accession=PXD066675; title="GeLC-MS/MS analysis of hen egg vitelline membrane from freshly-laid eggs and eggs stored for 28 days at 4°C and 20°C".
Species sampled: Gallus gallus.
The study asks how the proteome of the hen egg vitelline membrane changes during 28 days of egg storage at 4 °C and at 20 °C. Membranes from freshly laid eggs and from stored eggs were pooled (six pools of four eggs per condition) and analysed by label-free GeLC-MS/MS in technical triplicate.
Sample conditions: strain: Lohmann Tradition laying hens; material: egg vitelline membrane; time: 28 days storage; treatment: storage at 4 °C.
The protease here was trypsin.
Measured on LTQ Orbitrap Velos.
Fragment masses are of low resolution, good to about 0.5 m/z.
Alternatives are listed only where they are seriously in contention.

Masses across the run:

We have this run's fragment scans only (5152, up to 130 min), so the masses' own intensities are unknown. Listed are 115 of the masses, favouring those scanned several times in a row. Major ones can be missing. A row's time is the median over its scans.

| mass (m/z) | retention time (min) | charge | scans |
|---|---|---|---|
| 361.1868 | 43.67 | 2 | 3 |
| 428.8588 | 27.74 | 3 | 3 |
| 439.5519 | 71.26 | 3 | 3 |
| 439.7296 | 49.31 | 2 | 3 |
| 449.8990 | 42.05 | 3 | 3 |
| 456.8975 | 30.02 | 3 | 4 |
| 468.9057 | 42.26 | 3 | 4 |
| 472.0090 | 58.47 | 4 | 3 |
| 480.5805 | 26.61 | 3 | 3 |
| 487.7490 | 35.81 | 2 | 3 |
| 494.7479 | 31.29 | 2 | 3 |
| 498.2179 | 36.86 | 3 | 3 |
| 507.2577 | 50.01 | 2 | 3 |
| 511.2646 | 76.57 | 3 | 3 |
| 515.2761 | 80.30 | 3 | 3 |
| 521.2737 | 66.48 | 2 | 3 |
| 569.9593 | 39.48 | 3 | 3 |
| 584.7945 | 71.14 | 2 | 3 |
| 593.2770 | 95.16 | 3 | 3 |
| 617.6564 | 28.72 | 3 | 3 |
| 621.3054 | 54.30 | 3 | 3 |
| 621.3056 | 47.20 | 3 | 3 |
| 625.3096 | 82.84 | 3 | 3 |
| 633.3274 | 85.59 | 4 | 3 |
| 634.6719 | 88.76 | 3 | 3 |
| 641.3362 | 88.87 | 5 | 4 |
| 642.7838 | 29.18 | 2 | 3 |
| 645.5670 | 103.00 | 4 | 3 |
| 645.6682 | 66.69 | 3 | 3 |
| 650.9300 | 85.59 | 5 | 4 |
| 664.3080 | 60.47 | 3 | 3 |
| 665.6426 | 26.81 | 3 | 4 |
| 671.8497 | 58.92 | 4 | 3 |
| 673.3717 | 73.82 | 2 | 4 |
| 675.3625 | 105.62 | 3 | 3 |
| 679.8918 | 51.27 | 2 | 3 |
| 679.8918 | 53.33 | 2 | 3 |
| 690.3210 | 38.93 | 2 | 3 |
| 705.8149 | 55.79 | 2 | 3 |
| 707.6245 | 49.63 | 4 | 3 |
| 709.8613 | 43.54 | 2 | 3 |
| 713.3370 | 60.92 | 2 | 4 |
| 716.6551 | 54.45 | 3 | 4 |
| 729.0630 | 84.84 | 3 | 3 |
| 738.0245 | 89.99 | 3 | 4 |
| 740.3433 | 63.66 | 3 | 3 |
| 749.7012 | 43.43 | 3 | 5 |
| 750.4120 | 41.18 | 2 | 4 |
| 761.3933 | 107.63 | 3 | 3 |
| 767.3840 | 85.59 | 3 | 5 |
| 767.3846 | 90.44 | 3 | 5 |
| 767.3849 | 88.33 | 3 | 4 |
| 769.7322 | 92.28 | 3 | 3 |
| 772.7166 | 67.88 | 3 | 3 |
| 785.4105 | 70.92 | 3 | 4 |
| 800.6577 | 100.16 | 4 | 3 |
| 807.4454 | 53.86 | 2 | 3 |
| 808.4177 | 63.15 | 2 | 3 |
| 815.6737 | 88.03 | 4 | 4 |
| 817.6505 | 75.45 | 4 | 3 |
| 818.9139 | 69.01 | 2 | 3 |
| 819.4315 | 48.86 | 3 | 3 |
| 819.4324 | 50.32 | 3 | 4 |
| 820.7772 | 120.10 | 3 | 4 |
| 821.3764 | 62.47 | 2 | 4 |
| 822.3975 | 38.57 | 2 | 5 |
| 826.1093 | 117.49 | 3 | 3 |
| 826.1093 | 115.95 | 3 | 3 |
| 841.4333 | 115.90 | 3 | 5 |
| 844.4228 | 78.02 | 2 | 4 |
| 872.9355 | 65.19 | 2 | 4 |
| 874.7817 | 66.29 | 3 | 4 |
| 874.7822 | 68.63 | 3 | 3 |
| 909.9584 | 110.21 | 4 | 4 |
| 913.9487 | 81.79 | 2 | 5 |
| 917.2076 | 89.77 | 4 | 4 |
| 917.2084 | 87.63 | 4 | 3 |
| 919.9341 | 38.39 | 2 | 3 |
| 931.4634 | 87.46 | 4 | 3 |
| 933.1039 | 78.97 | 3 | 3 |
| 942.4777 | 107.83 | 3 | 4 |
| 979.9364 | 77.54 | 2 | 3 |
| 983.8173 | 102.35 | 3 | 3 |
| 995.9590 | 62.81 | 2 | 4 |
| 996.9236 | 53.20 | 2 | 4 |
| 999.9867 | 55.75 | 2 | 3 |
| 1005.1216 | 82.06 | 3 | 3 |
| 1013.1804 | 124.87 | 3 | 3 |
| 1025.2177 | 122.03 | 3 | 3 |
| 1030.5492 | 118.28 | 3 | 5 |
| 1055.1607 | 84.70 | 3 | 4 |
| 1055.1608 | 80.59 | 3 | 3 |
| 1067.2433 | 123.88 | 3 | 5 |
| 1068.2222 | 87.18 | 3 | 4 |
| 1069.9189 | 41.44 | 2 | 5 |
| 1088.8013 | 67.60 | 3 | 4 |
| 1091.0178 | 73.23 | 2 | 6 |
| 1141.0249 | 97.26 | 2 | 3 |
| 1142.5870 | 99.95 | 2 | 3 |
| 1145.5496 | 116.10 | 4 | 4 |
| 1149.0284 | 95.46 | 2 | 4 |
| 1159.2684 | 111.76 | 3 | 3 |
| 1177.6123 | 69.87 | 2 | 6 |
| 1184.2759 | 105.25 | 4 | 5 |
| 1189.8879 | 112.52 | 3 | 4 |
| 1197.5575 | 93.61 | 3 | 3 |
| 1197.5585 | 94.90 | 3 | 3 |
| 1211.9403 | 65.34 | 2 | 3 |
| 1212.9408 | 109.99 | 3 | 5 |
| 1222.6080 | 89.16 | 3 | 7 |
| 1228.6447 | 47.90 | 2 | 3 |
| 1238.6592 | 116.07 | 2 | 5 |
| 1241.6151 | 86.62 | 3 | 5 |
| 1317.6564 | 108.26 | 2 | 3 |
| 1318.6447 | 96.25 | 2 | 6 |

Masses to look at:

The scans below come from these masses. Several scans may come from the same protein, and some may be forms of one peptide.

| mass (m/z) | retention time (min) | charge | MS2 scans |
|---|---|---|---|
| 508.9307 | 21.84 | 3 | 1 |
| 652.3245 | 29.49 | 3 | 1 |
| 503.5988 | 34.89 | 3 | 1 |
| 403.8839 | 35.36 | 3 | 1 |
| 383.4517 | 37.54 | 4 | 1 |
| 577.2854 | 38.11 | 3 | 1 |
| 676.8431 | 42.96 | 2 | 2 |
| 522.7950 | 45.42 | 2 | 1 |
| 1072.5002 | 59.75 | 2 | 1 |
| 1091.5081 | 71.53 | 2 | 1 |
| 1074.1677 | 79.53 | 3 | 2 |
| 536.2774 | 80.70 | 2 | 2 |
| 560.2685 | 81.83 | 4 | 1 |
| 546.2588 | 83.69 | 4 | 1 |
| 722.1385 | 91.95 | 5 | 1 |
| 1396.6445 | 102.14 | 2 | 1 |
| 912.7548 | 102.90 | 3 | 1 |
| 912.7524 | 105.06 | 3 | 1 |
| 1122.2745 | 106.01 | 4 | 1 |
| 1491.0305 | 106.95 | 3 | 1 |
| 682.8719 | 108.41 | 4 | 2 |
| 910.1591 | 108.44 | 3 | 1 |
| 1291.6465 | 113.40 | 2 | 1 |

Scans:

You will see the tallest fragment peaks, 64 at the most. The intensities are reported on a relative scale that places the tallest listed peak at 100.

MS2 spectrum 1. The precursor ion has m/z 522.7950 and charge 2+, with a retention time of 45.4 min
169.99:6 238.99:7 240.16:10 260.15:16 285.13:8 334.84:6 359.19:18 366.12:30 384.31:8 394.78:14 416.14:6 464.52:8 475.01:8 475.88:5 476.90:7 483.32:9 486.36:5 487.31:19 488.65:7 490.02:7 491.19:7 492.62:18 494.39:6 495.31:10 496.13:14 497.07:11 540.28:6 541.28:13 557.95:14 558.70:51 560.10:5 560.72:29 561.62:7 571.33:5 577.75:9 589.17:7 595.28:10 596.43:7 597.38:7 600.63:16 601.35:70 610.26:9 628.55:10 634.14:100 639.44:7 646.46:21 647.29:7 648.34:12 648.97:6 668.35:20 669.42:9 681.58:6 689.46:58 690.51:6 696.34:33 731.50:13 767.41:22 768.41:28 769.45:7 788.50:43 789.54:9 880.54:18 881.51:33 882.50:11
Fragment assignments: y2 = 260.15, y3 = 359.19, y4 = 487.31, y5 = 634.14, y6 = 731.50, y6^2 = 366.12, y7 = 788.50, y7^2 = 394.78, b2-H2O = 238.99, b2-NH3 = 240.16, b5-H2O = 540.28, b5-NH3 = 541.28, b6-H2O = 668.35, b7-H2O = 767.41, b7-NH3 = 768.41, b8-H2O = 880.54, b8-NH3 = 881.51, b6-H2O isotope = 669.42, b7-NH3 isotope = 769.45, y7 isotope = 789.54, b8-NH3 isotope = 882.50
Ranking: {"QQGPFQVIK": "confident"}
Protein: Olfactomedin-like protein 3 (OLFML3, Q25C36)

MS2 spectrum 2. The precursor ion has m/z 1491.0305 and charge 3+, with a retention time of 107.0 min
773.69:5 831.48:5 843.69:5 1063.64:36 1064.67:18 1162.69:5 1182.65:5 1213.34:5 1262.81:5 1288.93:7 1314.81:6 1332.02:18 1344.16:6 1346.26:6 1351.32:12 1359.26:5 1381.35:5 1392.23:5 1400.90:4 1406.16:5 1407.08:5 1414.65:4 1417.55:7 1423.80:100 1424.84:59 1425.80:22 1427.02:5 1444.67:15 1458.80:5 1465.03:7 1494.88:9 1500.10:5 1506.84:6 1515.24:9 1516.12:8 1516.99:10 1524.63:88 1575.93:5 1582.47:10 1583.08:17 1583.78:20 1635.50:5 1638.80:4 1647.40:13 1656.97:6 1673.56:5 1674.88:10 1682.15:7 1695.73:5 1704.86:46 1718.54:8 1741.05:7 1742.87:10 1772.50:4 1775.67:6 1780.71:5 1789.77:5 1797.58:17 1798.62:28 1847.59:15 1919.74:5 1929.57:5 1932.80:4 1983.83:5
Fragment assignments: y7 = 843.69, y9 = 1063.64, y13 = 1423.80, y22^2 = 1213.34, y24^2 = 1344.16, y26^2 = 1444.67, y28^2 = 1583.08, y32^2 = 1797.58, y33^2 = 1847.59, y35^3 = 1332.02, b14 = 1583.78, b27^2 = 1524.63, b31^2 = 1704.86, y36^3 or b24-NH3^2 = 1351.32, y9 isotope = 1064.67, y13 isotope = 1424.84
Ranking: {"GYSLGNWVC[Carbamidomethyl]AAKFESNFN[Deamidated]TQATNRNTDGSTDYGILQINSR": "unlikely", "GYSLGNWVC[Carbamidomethyl]AAKFESNFNTQATNRN[Deamidated]TDGSTDYGILQINSR": "unlikely", "GYSLGNWVC[Carbamidomethyl]AAKFESNFNTQATN[Deamidated]RNTDGSTDYGILQINSR": "unlikely", "GYSLGNWVC[Carbamidomethyl]AAKFESNFNTQ[Deamidated]ATNRNTDGSTDYGILQINSR": "unlikely"}
Protein: Lysozyme C (LYZ, P00698), if the peptide is right

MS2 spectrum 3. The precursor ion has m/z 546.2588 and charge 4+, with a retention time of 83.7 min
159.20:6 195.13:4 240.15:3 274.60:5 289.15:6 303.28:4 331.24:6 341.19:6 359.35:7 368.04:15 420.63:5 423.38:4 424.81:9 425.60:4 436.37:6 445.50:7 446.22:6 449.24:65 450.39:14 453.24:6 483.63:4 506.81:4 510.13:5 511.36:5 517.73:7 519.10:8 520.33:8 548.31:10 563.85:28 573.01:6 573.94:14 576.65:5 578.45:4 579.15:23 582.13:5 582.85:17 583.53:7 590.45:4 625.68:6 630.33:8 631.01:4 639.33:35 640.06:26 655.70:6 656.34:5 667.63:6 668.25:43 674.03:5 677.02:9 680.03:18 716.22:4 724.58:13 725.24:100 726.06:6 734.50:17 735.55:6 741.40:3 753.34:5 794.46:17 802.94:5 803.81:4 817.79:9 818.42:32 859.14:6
Fragment assignments: y3 = 289.15, y4 = 449.24, y5 = 548.31, y6 = 734.50, y6^2 = 368.04, y7^2 = 424.81, y13^2 = 741.40, b2 = 195.13, b10^2 = 582.85, b11^2 = 639.33, b12^2 = 668.25, b13^2 = 725.24, b14^2 = 817.79, b10-H2O^2 = 573.94, immonium W = 159.20, y4 isotope = 450.39, y6 isotope = 735.55
Ranking: {"HGLDN[Deamidated]YRGYSLGNWVC[Carbamidomethyl]AAK": "probable"}
Protein: Lysozyme C (LYZ, P00698)

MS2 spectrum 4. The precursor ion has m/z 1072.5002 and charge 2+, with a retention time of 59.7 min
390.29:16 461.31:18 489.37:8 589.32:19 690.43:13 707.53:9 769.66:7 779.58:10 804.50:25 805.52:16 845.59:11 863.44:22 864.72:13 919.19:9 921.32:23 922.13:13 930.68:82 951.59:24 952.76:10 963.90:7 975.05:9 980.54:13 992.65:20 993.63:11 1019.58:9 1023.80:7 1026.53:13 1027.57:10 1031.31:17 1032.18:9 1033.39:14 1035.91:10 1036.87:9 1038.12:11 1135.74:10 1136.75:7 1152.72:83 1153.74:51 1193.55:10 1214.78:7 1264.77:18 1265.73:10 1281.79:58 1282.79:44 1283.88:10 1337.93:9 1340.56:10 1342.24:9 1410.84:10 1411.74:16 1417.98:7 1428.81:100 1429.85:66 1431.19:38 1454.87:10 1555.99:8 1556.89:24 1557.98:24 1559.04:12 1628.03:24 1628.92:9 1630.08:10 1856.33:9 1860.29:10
Fragment assignments: y3 = 390.29, y4 = 461.31, y5 = 589.32, y6 = 690.43, y7 = 804.50, y8 = 951.59, y10 = 1152.72, y11 = 1281.79, y12 = 1428.81, y13 = 1556.89, y14 = 1628.03, b7 = 863.44, b8 = 992.65, b10 = 1193.55, b11 = 1340.56, b12 = 1454.87, b13 = 1555.99, y11-NH3 = 1264.77, y12-H2O = 1410.84, y12-NH3 = 1411.74, b7-H2O = 845.59, b13-H2O^2 = 769.66, a4 = 489.37, y7 isotope = 805.52, y8 isotope = 952.76, b8 isotope = 993.63, y10 isotope = 1153.74, y11-NH3 isotope = 1265.73, y11 isotope = 1282.79, y12 isotope = 1429.85, y13 isotope = 1557.98, y14 isotope = 1628.92
Ranking: {"WVC[Carbamidomethyl]AAKFESNFNTQATNR": "confident"}
Protein: Lysozyme C (LYZ, P00698)

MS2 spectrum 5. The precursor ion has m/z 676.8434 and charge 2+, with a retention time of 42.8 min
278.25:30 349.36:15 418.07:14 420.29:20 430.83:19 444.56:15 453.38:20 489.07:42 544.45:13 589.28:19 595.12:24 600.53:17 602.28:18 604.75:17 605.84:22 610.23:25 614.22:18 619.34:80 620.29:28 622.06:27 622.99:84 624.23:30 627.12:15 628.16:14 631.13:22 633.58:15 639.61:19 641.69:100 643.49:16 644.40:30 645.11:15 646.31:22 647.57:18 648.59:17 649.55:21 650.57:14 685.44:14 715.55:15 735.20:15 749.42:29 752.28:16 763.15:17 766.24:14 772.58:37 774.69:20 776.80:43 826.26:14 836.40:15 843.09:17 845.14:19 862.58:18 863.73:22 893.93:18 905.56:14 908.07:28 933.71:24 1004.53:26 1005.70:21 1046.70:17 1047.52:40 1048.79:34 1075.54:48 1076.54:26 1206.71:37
Fragment assignments: y2 = 278.25, y3 = 349.36, y4 = 420.29, b6 = 749.42, b7 = 862.58, b8 = 933.71, b9 = 1004.53, b10 = 1075.54, b11 = 1206.71, b5-H2O = 602.28, b10 isotope = 1076.54
Ranking: {"VFGRC[Carbamidomethyl]ELAAAMK": "confident"}
Protein: Lysozyme C (LYZ, P00698)

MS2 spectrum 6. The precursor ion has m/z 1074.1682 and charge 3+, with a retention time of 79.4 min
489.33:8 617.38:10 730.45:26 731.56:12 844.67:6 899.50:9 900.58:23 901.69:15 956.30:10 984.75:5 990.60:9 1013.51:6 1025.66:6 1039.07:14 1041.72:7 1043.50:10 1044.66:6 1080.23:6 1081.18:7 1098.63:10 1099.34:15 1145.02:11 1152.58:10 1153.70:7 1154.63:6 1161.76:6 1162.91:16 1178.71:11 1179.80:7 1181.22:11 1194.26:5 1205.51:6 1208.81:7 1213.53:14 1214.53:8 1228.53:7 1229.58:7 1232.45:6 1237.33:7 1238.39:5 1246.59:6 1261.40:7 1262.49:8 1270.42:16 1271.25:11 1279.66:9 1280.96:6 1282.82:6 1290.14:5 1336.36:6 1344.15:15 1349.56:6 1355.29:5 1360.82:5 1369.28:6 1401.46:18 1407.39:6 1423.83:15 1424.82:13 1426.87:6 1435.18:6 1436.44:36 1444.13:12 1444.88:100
Fragment assignments: y4 = 489.33, y5 = 617.38, y6 = 730.45, y8 = 900.58, y10 = 1178.71, y11 = 1279.66, y13 = 1423.83, y20^2 = 1098.63, y21^2 = 1162.91, y22^2 = 1213.53, y23^2 = 1270.42, y26^2 = 1444.13, b15^2 = 899.50, y26-H2O^2 = 1435.18, y6 isotope = 731.56, y8 isotope = 901.69, y10 isotope = 1179.80, y13 isotope = 1424.82
Ranking: {"[Carbamidomethyl]-FESNFNTQATNRNTDGSTDYGILQINSR": "unlikely", "FE[Carbamidomethyl]SNFNTQATNRNTDGSTDYGILQINSR": "unlikely"}
Protein: Lysozyme C (LYZ, P00698), if the peptide is right

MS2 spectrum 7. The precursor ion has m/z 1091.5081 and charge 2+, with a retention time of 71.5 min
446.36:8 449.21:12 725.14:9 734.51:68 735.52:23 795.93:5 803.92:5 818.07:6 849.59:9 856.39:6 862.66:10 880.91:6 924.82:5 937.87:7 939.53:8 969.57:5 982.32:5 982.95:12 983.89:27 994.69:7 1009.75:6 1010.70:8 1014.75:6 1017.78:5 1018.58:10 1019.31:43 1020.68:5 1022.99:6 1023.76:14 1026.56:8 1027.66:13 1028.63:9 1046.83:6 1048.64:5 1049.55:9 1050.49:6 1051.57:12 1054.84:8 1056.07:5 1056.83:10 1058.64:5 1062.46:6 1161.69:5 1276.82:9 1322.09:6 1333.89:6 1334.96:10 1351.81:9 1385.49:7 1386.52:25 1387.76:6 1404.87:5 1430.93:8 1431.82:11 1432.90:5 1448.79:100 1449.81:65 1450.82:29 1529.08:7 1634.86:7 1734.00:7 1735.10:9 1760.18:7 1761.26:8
The same neutral mass as scan 3, at another charge, but 12 min earlier. A modification may sit on another residue here, which would move the fragments between the two sites. Shared peaks include scan 3's b13^2, y4 and y6.
Fragment assignments: y4 = 449.21, y6 = 734.51, y7 = 849.59, y9 = 1019.31, y17^2 = 994.69, b7 = 856.39, b11 = 1276.82, b12 = 1333.89, b13 = 1448.79, b13^2 = 725.14, b14 = 1634.86, b15 = 1734.00, b18^2 = 1018.58, b9-H2O = 1058.64, b13-H2O = 1430.93, b13-NH3 = 1431.82, a9 = 1048.64, y6 isotope = 735.52, b13-NH3 isotope = 1432.90, b13 isotope = 1449.81, b15 isotope = 1735.10
Ranking: {"HGLDNYRGYSLGN[Deamidated]WVC[Carbamidomethyl]AAK": "confident"}
Protein: Lysozyme C (LYZ, P00698)

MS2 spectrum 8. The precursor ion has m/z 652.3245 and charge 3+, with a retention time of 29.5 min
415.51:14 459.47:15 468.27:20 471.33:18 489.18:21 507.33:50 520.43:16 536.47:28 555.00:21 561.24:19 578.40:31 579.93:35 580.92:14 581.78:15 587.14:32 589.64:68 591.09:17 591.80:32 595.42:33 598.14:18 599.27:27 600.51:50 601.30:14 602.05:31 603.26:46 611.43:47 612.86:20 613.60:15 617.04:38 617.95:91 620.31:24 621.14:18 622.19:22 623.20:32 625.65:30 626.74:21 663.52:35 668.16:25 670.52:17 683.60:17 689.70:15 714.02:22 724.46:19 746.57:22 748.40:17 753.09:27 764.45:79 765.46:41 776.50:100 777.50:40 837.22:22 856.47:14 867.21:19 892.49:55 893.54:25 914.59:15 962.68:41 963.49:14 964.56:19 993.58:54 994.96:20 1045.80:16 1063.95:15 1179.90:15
Fragment assignments: y5 = 507.33, y6 = 578.40, y8 = 764.45, y9 = 892.49, y10 = 993.58, y18^3 = 600.51, b7 = 663.52, b8 = 776.50, b9 = 962.68, b13^2 = 689.70, y8 isotope = 765.46, b8 isotope = 777.50, y9 isotope = 893.54, b9 isotope = 963.49
Ranking: {"RFGSSAGLWTKDAAGSSEK": "probable"}
Protein: Olfactomedin-like protein 3 (OLFML3, Q25C36)

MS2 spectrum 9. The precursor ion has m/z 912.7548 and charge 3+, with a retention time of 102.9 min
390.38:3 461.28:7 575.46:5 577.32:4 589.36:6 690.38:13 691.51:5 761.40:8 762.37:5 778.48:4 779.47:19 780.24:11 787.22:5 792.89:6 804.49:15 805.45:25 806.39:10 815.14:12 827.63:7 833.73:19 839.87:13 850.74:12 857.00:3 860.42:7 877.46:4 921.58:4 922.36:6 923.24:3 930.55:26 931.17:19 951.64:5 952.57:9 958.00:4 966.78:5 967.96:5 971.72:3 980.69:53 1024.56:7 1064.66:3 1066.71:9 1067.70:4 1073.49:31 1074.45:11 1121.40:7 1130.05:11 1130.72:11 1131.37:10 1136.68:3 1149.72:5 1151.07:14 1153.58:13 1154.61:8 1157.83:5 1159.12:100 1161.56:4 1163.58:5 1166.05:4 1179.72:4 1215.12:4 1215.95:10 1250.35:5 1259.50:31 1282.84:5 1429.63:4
Fragment assignments: y3 = 390.38, y4 = 461.28, y5 = 589.36, y6 = 690.38, y7 = 804.49, y8 = 951.64, y9 = 1066.71, y10 = 1153.58, y10^2 = 577.32, y12 = 1429.63, y13^2 = 779.47, y14^2 = 815.14, y15^2 = 850.74, y16^2 = 930.55, y18^2 = 1073.49, y21^2 = 1215.12, y22^3 = 839.87, b7 = 778.48, b8 = 877.46, b11 = 1179.72, b7-NH3 = 761.40, b8-NH3 = 860.42, b11-H2O = 1161.56, y6 isotope = 691.51, b7-NH3 isotope = 762.37, y9 isotope = 1067.70, y10 isotope = 1154.61
Ranking: {"GYSLGNWVC[Carbamidomethyl]AAKFESN[Deamidated]FNTQATNR": "possible", "GYSLGNWVC[Carbamidomethyl]AAKFESNFN[Deamidated]TQATNR": "possible"}
Protein: Lysozyme C (LYZ, P00698)

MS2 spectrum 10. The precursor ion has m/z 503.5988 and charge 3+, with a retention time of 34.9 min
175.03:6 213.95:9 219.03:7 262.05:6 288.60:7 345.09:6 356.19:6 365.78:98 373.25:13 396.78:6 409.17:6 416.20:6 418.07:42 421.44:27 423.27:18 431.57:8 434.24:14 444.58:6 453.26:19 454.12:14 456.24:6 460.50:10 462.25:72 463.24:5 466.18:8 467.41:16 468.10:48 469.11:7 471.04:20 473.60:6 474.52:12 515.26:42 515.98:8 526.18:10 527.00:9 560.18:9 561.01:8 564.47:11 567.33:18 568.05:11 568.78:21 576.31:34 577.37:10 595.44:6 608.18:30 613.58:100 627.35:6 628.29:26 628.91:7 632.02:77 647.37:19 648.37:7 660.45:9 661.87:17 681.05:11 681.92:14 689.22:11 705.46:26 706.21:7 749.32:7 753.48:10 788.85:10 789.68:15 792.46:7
Relative to scan 5, the neutral mass is about 156.10 Da heavier. Recurring here: scan 5's b6. Shifted by that mass: scan 5's y2 to 434.24 (y3 here), y4 to 576.31 (y5 here).
Fragment assignments: y1 = 175.03, y3 = 434.24, y5 = 576.31, y5^2 = 288.60, y6 = 647.37, y11^2 = 632.02, y12^2 = 705.46, b6 = 749.32, b8^2 = 467.41, y5 isotope = 577.37, y6 isotope = 648.37
Ranking: {"VFGRC[Carbamidomethyl]ELAAAMKR": "confident"}
Protein: Lysozyme C (LYZ, P00698)

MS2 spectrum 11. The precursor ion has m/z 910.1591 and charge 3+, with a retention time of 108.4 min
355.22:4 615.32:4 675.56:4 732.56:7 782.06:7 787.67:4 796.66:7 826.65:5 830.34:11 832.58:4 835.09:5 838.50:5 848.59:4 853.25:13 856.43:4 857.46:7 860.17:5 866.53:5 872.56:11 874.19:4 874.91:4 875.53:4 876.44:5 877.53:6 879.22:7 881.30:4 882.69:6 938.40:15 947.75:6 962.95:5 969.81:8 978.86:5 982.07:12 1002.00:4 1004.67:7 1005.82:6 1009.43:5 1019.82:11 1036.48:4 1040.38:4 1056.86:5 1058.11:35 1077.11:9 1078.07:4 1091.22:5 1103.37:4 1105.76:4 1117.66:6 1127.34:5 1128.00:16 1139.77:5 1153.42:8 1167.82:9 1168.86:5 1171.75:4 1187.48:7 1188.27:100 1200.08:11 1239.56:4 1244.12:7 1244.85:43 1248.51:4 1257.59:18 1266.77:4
Fragment assignments: y9 = 1167.82, y10 = 1266.77, y21^2 = 1244.12, b3 = 355.22, b5 = 615.32, b12^2 = 675.56, y6-H2O or y22^3 = 872.56, y9 isotope = 1168.86
Ranking: {"IKLPYPWVGTGHLVYGGYLYYIR": "confident"}
Protein: Olfactomedin-like protein 3 (OLFML3, Q25C36)

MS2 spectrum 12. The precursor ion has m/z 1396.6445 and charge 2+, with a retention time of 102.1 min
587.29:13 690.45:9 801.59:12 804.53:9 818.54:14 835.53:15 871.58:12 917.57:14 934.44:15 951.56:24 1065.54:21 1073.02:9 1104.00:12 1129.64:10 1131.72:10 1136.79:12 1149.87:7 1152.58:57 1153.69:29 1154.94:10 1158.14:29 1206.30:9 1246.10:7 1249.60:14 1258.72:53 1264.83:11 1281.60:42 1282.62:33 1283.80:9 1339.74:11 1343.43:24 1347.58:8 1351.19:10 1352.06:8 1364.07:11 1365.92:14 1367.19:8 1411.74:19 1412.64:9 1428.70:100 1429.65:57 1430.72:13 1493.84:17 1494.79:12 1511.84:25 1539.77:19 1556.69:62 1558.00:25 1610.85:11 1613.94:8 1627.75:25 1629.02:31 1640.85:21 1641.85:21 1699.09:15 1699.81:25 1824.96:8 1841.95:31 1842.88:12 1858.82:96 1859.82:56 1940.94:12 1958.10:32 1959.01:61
Compared with scan 4, this peptide measures about 648.29 Da heavier. Recurring here: scan 4's y6, y7, y8, y10, y11, y12, y13 and y14. Moved by the same mass: that scan's b7 to 1511.84 (b13 here), b8 to 1640.85 (b14 here), b10 to 1841.95 (b16 here).
Fragment assignments: y6 = 690.45, y7 = 804.53, y8 = 951.56, y9 = 1065.54, y10 = 1152.58, y11 = 1281.60, y12 = 1428.70, y13 = 1556.69, y14 = 1627.75, y15 = 1699.09, y16 = 1858.82, y17 = 1958.10, y19^2 = 1129.64, y23^2 = 1339.74, b7 = 835.53, b8 = 934.44, b13 = 1511.84, b14 = 1640.85, b16 = 1841.95, y12-NH3 = 1411.74, y13-NH3 = 1539.77, y14-NH3 = 1610.85, y17-NH3 = 1940.94, b7-NH3 = 818.54, b8-NH3 = 917.57, b12-NH3 = 1347.58, b13-H2O = 1493.84, b16-NH3 = 1824.96, a15 = 1699.81, y10 isotope = 1153.69, y11 isotope = 1282.62, y12-NH3 isotope = 1412.64, y12 isotope = 1429.65, b13-H2O isotope = 1494.79, b14 isotope = 1641.85, b16 isotope = 1842.88, y16 isotope = 1859.82
Ranking: {"[Carbamidomethyl]-GYSLGNWVC[Carbamidomethyl]AAKFESNFNTQATNR": "likely"}
Protein: Lysozyme C (LYZ, P00698), if the peptide is right

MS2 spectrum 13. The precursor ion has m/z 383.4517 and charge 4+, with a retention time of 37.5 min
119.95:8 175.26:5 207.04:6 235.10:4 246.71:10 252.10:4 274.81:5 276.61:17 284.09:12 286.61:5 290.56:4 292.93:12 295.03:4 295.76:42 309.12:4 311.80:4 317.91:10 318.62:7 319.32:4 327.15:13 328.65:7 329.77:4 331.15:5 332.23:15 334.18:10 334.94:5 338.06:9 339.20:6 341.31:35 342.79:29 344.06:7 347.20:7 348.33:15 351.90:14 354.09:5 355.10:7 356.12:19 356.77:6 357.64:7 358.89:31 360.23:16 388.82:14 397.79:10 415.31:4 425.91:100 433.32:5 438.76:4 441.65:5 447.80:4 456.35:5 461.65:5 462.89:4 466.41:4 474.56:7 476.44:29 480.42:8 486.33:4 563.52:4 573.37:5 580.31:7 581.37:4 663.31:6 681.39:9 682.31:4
Fragment assignments: y1 = 175.26, y2 = 331.15, y5^2 = 295.76, y6^3 = 246.71, y7^2 = 425.91, y8^2 = 476.44, y8^3 = 317.91, b3 = 433.32, b4 = 580.31, b5 = 681.39, b5^2 = 341.31, b6^2 = 397.79, y6-H2O^2 = 360.23, b5-H2O = 663.31, b6-H2O^2 = 388.82, immonium F = 119.95, b5 isotope = 682.31
Ranking: {"M[Oxidation]REFTLFSATRR": "confident"}
Protein: Olfactomedin-like protein 3 (OLFML3, Q25C36)

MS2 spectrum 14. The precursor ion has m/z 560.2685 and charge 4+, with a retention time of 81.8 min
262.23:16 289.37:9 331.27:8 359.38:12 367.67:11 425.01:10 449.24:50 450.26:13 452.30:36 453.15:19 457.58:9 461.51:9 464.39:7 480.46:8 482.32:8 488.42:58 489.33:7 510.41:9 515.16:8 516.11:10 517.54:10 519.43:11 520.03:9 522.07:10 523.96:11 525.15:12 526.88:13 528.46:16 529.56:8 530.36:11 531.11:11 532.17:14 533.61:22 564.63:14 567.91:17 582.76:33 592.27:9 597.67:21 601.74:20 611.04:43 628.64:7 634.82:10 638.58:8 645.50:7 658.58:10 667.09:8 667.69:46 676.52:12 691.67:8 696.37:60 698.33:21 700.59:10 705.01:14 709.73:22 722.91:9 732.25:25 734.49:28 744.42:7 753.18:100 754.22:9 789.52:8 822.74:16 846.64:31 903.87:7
Fragment assignments: y3 = 289.37, y4 = 449.24, y6 = 734.49, y11^2 = 634.82, b10^2 = 611.04, b11^2 = 667.69, b12^3 = 464.39, b13^2 = 753.18, y4 isotope = 450.26
Ranking: {"[Carbamidomethyl]-HGLDNYRGYSLGNWVC[Carbamidomethyl]AAK": "possible", "H[Carbamidomethyl]GLDNYRGYSLGNWVC[Carbamidomethyl]AAK": "unlikely", "HGLD[Carbamidomethyl]NYRGYSLGNWVC[Carbamidomethyl]AAK": "unlikely"}
Protein: Lysozyme C (LYZ, P00698), if the peptide is right

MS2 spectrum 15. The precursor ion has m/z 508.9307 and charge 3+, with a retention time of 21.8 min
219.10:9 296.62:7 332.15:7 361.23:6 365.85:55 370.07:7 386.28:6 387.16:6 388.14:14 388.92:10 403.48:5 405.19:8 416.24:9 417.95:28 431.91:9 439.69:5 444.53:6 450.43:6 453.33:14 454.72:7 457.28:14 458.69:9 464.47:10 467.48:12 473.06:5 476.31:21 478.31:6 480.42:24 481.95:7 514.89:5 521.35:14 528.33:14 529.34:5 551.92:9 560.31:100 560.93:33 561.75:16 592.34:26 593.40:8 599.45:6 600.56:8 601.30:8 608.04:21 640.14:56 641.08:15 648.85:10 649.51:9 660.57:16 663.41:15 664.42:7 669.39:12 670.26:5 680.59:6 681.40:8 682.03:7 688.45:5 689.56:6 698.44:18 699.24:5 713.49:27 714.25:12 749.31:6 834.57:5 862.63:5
Relative to scan 10, the neutral mass is about 16.00 Da heavier. The peaks in common include that scan's b6 and b8^2. Shifted by that mass, divided by the ion's charge: that scan's y3 to 450.43, y5 to 592.34, y6 to 663.41, y11^2 to 640.14, y12^2 to 713.49.
Fragment assignments: y3 = 450.43, y4 = 521.35, y5 = 592.34, y6 = 663.41, y6^2 = 332.15, y8^2 = 453.33, y11^2 = 640.14, y12^2 = 713.49, b6 = 749.31, b7 = 862.63, b7^2 = 431.91, b8^2 = 467.48, a2 = 219.10, y5 isotope = 593.40, y6 isotope = 664.42
Ranking: {"VFGRC[Carbamidomethyl]ELAAAM[Oxidation]KR": "confident"}
Protein: Lysozyme C (LYZ, P00698)

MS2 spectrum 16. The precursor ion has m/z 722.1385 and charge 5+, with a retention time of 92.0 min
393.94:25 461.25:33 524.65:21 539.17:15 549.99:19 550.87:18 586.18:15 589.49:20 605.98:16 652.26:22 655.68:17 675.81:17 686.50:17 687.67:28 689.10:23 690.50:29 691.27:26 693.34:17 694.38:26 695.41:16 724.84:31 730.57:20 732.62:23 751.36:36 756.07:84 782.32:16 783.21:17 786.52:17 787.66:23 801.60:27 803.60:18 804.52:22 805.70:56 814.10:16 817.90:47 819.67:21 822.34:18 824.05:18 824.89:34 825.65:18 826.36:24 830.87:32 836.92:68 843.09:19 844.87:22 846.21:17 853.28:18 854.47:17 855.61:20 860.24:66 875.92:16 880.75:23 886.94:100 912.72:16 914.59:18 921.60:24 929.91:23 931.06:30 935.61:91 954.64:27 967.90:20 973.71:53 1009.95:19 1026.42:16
Fragment assignments: y4 = 461.25, y5 = 589.49, y6 = 690.50, y7 = 804.52, y16^2 = 929.91, b13^2 = 724.84
Ranking: {"HGLDNYRGYSLGNW[Oxidation]VC[Carbamidomethyl]AAKFESNFNTQATNR": "unlikely", "H[Oxidation]GLDNYRGYSLGNWVC[Carbamidomethyl]AAKFESNFNTQATNR": "unlikely"}
Protein: Lysozyme C (LYZ, P00698), if the peptide is right

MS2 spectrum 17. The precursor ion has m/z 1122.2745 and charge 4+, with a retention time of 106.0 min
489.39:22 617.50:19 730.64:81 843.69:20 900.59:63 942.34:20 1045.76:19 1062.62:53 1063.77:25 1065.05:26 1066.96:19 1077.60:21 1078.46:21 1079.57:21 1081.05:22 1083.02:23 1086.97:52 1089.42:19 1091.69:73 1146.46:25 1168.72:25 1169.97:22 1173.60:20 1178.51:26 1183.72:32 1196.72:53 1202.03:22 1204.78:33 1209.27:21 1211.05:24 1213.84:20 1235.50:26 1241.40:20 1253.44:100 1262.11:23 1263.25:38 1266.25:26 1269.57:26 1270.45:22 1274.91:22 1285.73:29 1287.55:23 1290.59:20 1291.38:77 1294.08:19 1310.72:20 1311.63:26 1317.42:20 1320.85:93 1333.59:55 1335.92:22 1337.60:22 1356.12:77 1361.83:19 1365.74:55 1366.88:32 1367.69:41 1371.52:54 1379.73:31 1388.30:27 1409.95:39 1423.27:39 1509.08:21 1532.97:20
Fragment assignments: y4 = 489.39, y5 = 617.50, y6 = 730.64, y7 = 843.69, y8 = 900.59, y27^2 = 1509.08, y36^3 = 1356.12, b20^2 = 1146.46, b36^3 = 1333.59, y9-H2O = 1045.76, b11-NH3 or y10 = 1178.51
Ranking: {"GYSLGNW[Oxidation]VC[Carbamidomethyl]AAKFESNFNTQATNRNTDGSTDYGILQINSR": "unlikely"}
Protein: Lysozyme C (LYZ, P00698), if the peptide is right

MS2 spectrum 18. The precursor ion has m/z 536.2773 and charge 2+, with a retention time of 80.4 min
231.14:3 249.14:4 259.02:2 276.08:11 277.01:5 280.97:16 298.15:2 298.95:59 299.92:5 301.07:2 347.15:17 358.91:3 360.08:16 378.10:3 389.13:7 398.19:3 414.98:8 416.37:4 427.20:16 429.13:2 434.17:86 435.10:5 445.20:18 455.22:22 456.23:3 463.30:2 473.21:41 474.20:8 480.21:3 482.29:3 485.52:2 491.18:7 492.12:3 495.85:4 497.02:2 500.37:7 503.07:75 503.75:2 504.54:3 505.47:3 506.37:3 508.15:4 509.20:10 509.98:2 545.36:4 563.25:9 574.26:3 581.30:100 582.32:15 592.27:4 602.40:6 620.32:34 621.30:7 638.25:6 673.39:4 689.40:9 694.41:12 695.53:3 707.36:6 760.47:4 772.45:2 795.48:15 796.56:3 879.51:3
Fragment assignments: y2 = 276.08, y3 = 347.15, y4 = 434.17, y5 = 581.30, y6 = 694.41, y7 = 795.48, b3 = 378.10, b4 = 491.18, b5 = 638.25, y5-H2O = 563.25, b3-H2O = 360.08, b4-H2O = 473.21, b5-H2O = 620.32, b6-H2O = 707.36, a2 = 249.14, y4 isotope = 435.10, b4-H2O isotope = 474.20, b4 isotope = 492.12, y5 isotope = 582.32, b5-H2O isotope = 621.30, y6 isotope = 695.53, y7 isotope = 796.56
Ranking: {"EFTLFSATR": "confident"}
Protein: Olfactomedin-like protein 3 (OLFML3, Q25C36)

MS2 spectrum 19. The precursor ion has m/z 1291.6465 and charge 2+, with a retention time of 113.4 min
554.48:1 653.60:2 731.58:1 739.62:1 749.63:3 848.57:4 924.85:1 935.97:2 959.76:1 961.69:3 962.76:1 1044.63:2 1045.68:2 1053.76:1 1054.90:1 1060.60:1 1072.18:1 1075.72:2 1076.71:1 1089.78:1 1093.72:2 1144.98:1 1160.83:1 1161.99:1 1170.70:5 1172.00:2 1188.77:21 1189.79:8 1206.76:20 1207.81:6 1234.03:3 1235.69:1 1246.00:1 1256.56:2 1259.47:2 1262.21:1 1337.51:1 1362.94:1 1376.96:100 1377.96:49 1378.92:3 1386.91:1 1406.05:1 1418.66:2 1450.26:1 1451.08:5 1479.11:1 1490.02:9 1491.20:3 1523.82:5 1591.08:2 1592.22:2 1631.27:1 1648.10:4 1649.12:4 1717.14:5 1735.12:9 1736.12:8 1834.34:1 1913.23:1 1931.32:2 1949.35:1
Fragment assignments: y4 = 554.48, y5 = 653.60, y9 = 1053.76, y12 = 1376.96, y13 = 1490.02, y15 = 1648.10, y16 = 1735.12, b7 = 848.57, b11 = 1206.76, y16-H2O = 1717.14, b11-H2O = 1188.77, y9 isotope = 1054.90, b11 isotope = 1207.81, y12 isotope = 1377.96, y13 isotope = 1491.20, y15 isotope = 1649.12, y16 isotope = 1736.12
Ranking: {"VQC[Carbamidomethyl]VFDVSGTLPPEEASLVYFPK": "confident"}
Protein: Olfactomedin-like protein 3 (OLFML3, Q25C36)

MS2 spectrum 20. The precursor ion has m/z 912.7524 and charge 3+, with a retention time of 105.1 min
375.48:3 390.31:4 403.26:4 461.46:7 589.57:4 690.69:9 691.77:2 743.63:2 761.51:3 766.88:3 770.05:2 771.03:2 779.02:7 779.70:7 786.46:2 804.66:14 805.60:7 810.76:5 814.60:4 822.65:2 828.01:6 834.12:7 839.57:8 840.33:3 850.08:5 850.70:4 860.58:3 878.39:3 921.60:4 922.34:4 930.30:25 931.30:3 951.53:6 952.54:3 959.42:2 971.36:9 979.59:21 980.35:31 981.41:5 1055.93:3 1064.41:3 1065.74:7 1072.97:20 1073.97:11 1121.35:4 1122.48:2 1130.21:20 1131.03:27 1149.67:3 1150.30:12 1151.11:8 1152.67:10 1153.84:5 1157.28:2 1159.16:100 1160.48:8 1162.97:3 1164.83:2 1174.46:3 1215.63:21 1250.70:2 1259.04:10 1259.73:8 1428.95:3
Against scan 4, this peptide measures about 592.25 Da heavier. Recurring here: scan 4's y4, y5, y6, y7, y8, y10 and y12.
Fragment assignments: y4 = 461.46, y5 = 589.57, y6 = 690.69, y7 = 804.66, y8 = 951.53, y9 = 1065.74, y10 = 1152.67, y12 = 1428.95, y13^2 = 779.02, y14^2 = 814.60, y15^2 = 850.08, y16^2 = 930.30, y17^2 = 979.59, y18^2 = 1072.97, y22^2 = 1259.04, y22^3 = 839.57, b21^2 = 1174.46, b7-H2O = 761.51, b8-H2O = 860.58, y6 isotope = 691.77, y7 isotope = 805.60, y8 isotope = 952.54, y10 isotope = 1153.84
Ranking: {"GYSLGN[Deamidated]WVC[Carbamidomethyl]AAKFESNFNTQATNR": "likely"}
Protein: Lysozyme C (LYZ, P00698), if the peptide is right

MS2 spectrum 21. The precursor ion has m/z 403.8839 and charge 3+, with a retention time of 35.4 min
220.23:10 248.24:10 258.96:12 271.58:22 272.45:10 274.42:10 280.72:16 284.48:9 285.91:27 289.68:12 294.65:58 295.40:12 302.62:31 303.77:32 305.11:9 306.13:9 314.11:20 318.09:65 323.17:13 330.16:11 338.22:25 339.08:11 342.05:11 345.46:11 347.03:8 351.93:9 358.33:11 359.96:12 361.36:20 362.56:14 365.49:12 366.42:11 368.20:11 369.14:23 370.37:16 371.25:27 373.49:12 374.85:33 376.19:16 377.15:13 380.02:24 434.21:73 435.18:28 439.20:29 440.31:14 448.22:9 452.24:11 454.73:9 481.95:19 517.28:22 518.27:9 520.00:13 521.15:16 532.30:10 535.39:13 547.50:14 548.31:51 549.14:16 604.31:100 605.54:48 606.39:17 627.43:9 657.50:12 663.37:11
Fragment assignments: y2 = 248.24, y3 = 434.21, y5 = 604.31, y5^2 = 302.62, y6^2 = 338.22, b4 = 448.22, b6^2 = 303.77, b7 = 663.37, b9^2 = 481.95, b10^2 = 532.30, y3 isotope = 435.18
Ranking: {"RFGSSAGLWTK": "confident"}
Protein: Olfactomedin-like protein 3 (OLFML3, Q25C36)

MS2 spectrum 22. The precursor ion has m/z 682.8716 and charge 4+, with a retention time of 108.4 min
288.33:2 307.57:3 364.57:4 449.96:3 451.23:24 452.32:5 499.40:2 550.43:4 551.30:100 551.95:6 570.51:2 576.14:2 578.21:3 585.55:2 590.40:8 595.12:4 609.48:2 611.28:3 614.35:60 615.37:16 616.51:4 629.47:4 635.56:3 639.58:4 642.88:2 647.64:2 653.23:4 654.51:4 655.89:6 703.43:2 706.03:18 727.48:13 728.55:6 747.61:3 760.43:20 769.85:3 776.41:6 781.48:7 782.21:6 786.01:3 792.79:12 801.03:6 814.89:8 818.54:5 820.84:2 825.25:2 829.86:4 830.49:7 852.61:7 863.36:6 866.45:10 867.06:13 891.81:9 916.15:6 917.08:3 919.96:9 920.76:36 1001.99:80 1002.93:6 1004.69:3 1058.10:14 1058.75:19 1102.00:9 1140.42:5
Fragment assignments: y2 = 288.33, y3 = 451.23, y4 = 614.35, y5 = 727.48, y15^2 = 866.45, y16^2 = 916.15, b14^2 = 781.48, b16^2 = 891.81, b17^2 = 919.96, b18^2 = 1001.99, b19^3 = 706.03, b20^3 = 760.43, y5 isotope = 728.55
Ranking: {"IKLPYPWVGTGHLVYGGYLYYIR": "confident"}
Protein: Olfactomedin-like protein 3 (OLFML3, Q25C36)

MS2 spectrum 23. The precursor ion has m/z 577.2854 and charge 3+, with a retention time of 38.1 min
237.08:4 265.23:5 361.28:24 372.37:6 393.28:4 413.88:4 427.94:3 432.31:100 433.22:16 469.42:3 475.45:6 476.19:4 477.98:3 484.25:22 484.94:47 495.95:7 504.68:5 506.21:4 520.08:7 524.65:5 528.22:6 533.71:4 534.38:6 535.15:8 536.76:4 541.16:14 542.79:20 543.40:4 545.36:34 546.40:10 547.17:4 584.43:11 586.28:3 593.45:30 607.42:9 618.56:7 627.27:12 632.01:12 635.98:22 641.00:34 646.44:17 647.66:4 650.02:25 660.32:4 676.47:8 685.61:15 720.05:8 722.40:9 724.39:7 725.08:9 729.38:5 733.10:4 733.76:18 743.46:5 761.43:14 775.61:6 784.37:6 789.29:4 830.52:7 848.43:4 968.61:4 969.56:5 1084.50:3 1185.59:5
Fragment assignments: y3 = 361.28, y4 = 432.31, y5 = 545.36, y6 = 646.44, y7 = 761.43, y8 = 848.43, y13^2 = 733.76, b2 = 265.23, b3 = 393.28, b4 = 506.21, b5 = 607.42, b6 = 722.40, b8 = 969.56, b8^2 = 484.94, b9 = 1084.50, b9^2 = 542.79, b10 = 1185.59, b10^2 = 593.45, b11^2 = 650.02, b12^2 = 685.61, y7-H2O = 743.46, y8-H2O = 830.52, b10-H2O^2 = 584.43, b11-H2O^2 = 641.00, b12-H2O^2 = 676.47, b13-H2O^2 = 720.05, a2 = 237.08, y4 isotope = 433.22, y5 isotope = 546.40
Ranking: {"YTKLTDC[Carbamidomethyl]SDTIASVR": "confident"}
Protein: Olfactomedin-like protein 3 (OLFML3, Q25C36)

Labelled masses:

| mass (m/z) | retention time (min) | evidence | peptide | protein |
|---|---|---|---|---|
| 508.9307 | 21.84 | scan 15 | VFGRC[Carbamidomethyl]ELAAAM[Oxidation]KR | LYZ |
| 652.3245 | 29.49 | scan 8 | RFGSSAGLWTKDAAGSSEK | OLFML3 |
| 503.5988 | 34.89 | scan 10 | VFGRC[Carbamidomethyl]ELAAAMKR | LYZ |
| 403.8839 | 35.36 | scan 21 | RFGSSAGLWTK | OLFML3 |
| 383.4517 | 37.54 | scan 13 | M[Oxidation]REFTLFSATRR | OLFML3 |
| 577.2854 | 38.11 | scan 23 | YTKLTDC[Carbamidomethyl]SDTIASVR | OLFML3 |
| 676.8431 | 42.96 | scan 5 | VFGRC[Carbamidomethyl]ELAAAMK | LYZ |
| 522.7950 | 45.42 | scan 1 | QQGPFQVIK | OLFML3 |
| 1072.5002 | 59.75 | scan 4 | WVC[Carbamidomethyl]AAKFESNFNTQATNR | LYZ |
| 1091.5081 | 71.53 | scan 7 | HGLDNYRGYSLGN[Deamidated]WVC[Carbamidomethyl]AAK | LYZ |
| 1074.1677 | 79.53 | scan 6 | [Carbamidomethyl]-FESNFNTQATNRNTDGSTDYGILQINSR (only a guess) | LYZ, if the peptide is right |
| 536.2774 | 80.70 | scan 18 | EFTLFSATR | OLFML3 |
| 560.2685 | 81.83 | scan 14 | [Carbamidomethyl]-HGLDNYRGYSLGNWVC[Carbamidomethyl]AAK (only a guess) | LYZ, if the peptide is right |
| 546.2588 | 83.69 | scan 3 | HGLDN[Deamidated]YRGYSLGNWVC[Carbamidomethyl]AAK | LYZ |
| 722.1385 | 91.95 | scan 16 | HGLDNYRGYSLGNW[Oxidation]VC[Carbamidomethyl]AAKFESNFNTQATNR (only a guess) | LYZ, if the peptide is right |
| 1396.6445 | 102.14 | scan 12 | [Carbamidomethyl]-GYSLGNWVC[Carbamidomethyl]AAKFESNFNTQATNR (uncertain) | LYZ, if the peptide is right |
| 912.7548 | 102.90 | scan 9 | GYSLGNWVC[Carbamidomethyl]AAKFESN[Deamidated]FNTQATNR (site uncertain) | LYZ |
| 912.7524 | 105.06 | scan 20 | GYSLGN[Deamidated]WVC[Carbamidomethyl]AAKFESNFNTQATNR (uncertain) | LYZ, if the peptide is right |
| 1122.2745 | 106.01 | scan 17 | GYSLGNW[Oxidation]VC[Carbamidomethyl]AAKFESNFNTQATNRNTDGSTDYGILQINSR (only a guess) | LYZ, if the peptide is right |
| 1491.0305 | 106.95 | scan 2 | GYSLGNWVC[Carbamidomethyl]AAKFESNFN[Deamidated]TQATNRNTDGSTDYGILQINSR (only a guess) | LYZ, if the peptide is right |
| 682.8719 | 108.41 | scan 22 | IKLPYPWVGTGHLVYGGYLYYIR | OLFML3 |
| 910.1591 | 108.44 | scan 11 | IKLPYPWVGTGHLVYGGYLYYIR | OLFML3 |
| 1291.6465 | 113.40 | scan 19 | VQC[Carbamidomethyl]VFDVSGTLPPEEASLVYFPK | OLFML3 |

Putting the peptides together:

- Scans 1, 8, 11, 13, 18, 19, 21, 22 and 23: 8 peptides of Olfactomedin-like protein 3 (OLFML3, Q25C36). These scans cover residues 127-141, 148-166, 184-195, 199-230 and 332-354 of its 392 residues.
- Scans 3, 4, 5, 7, 9, 10 and 15: 5 peptides of Lysozyme C (LYZ, P00698). These scans cover residues 20-63 of its 147 residues. Scans 2, 6, 12, 14, 16, 17 and 20 may belong here too.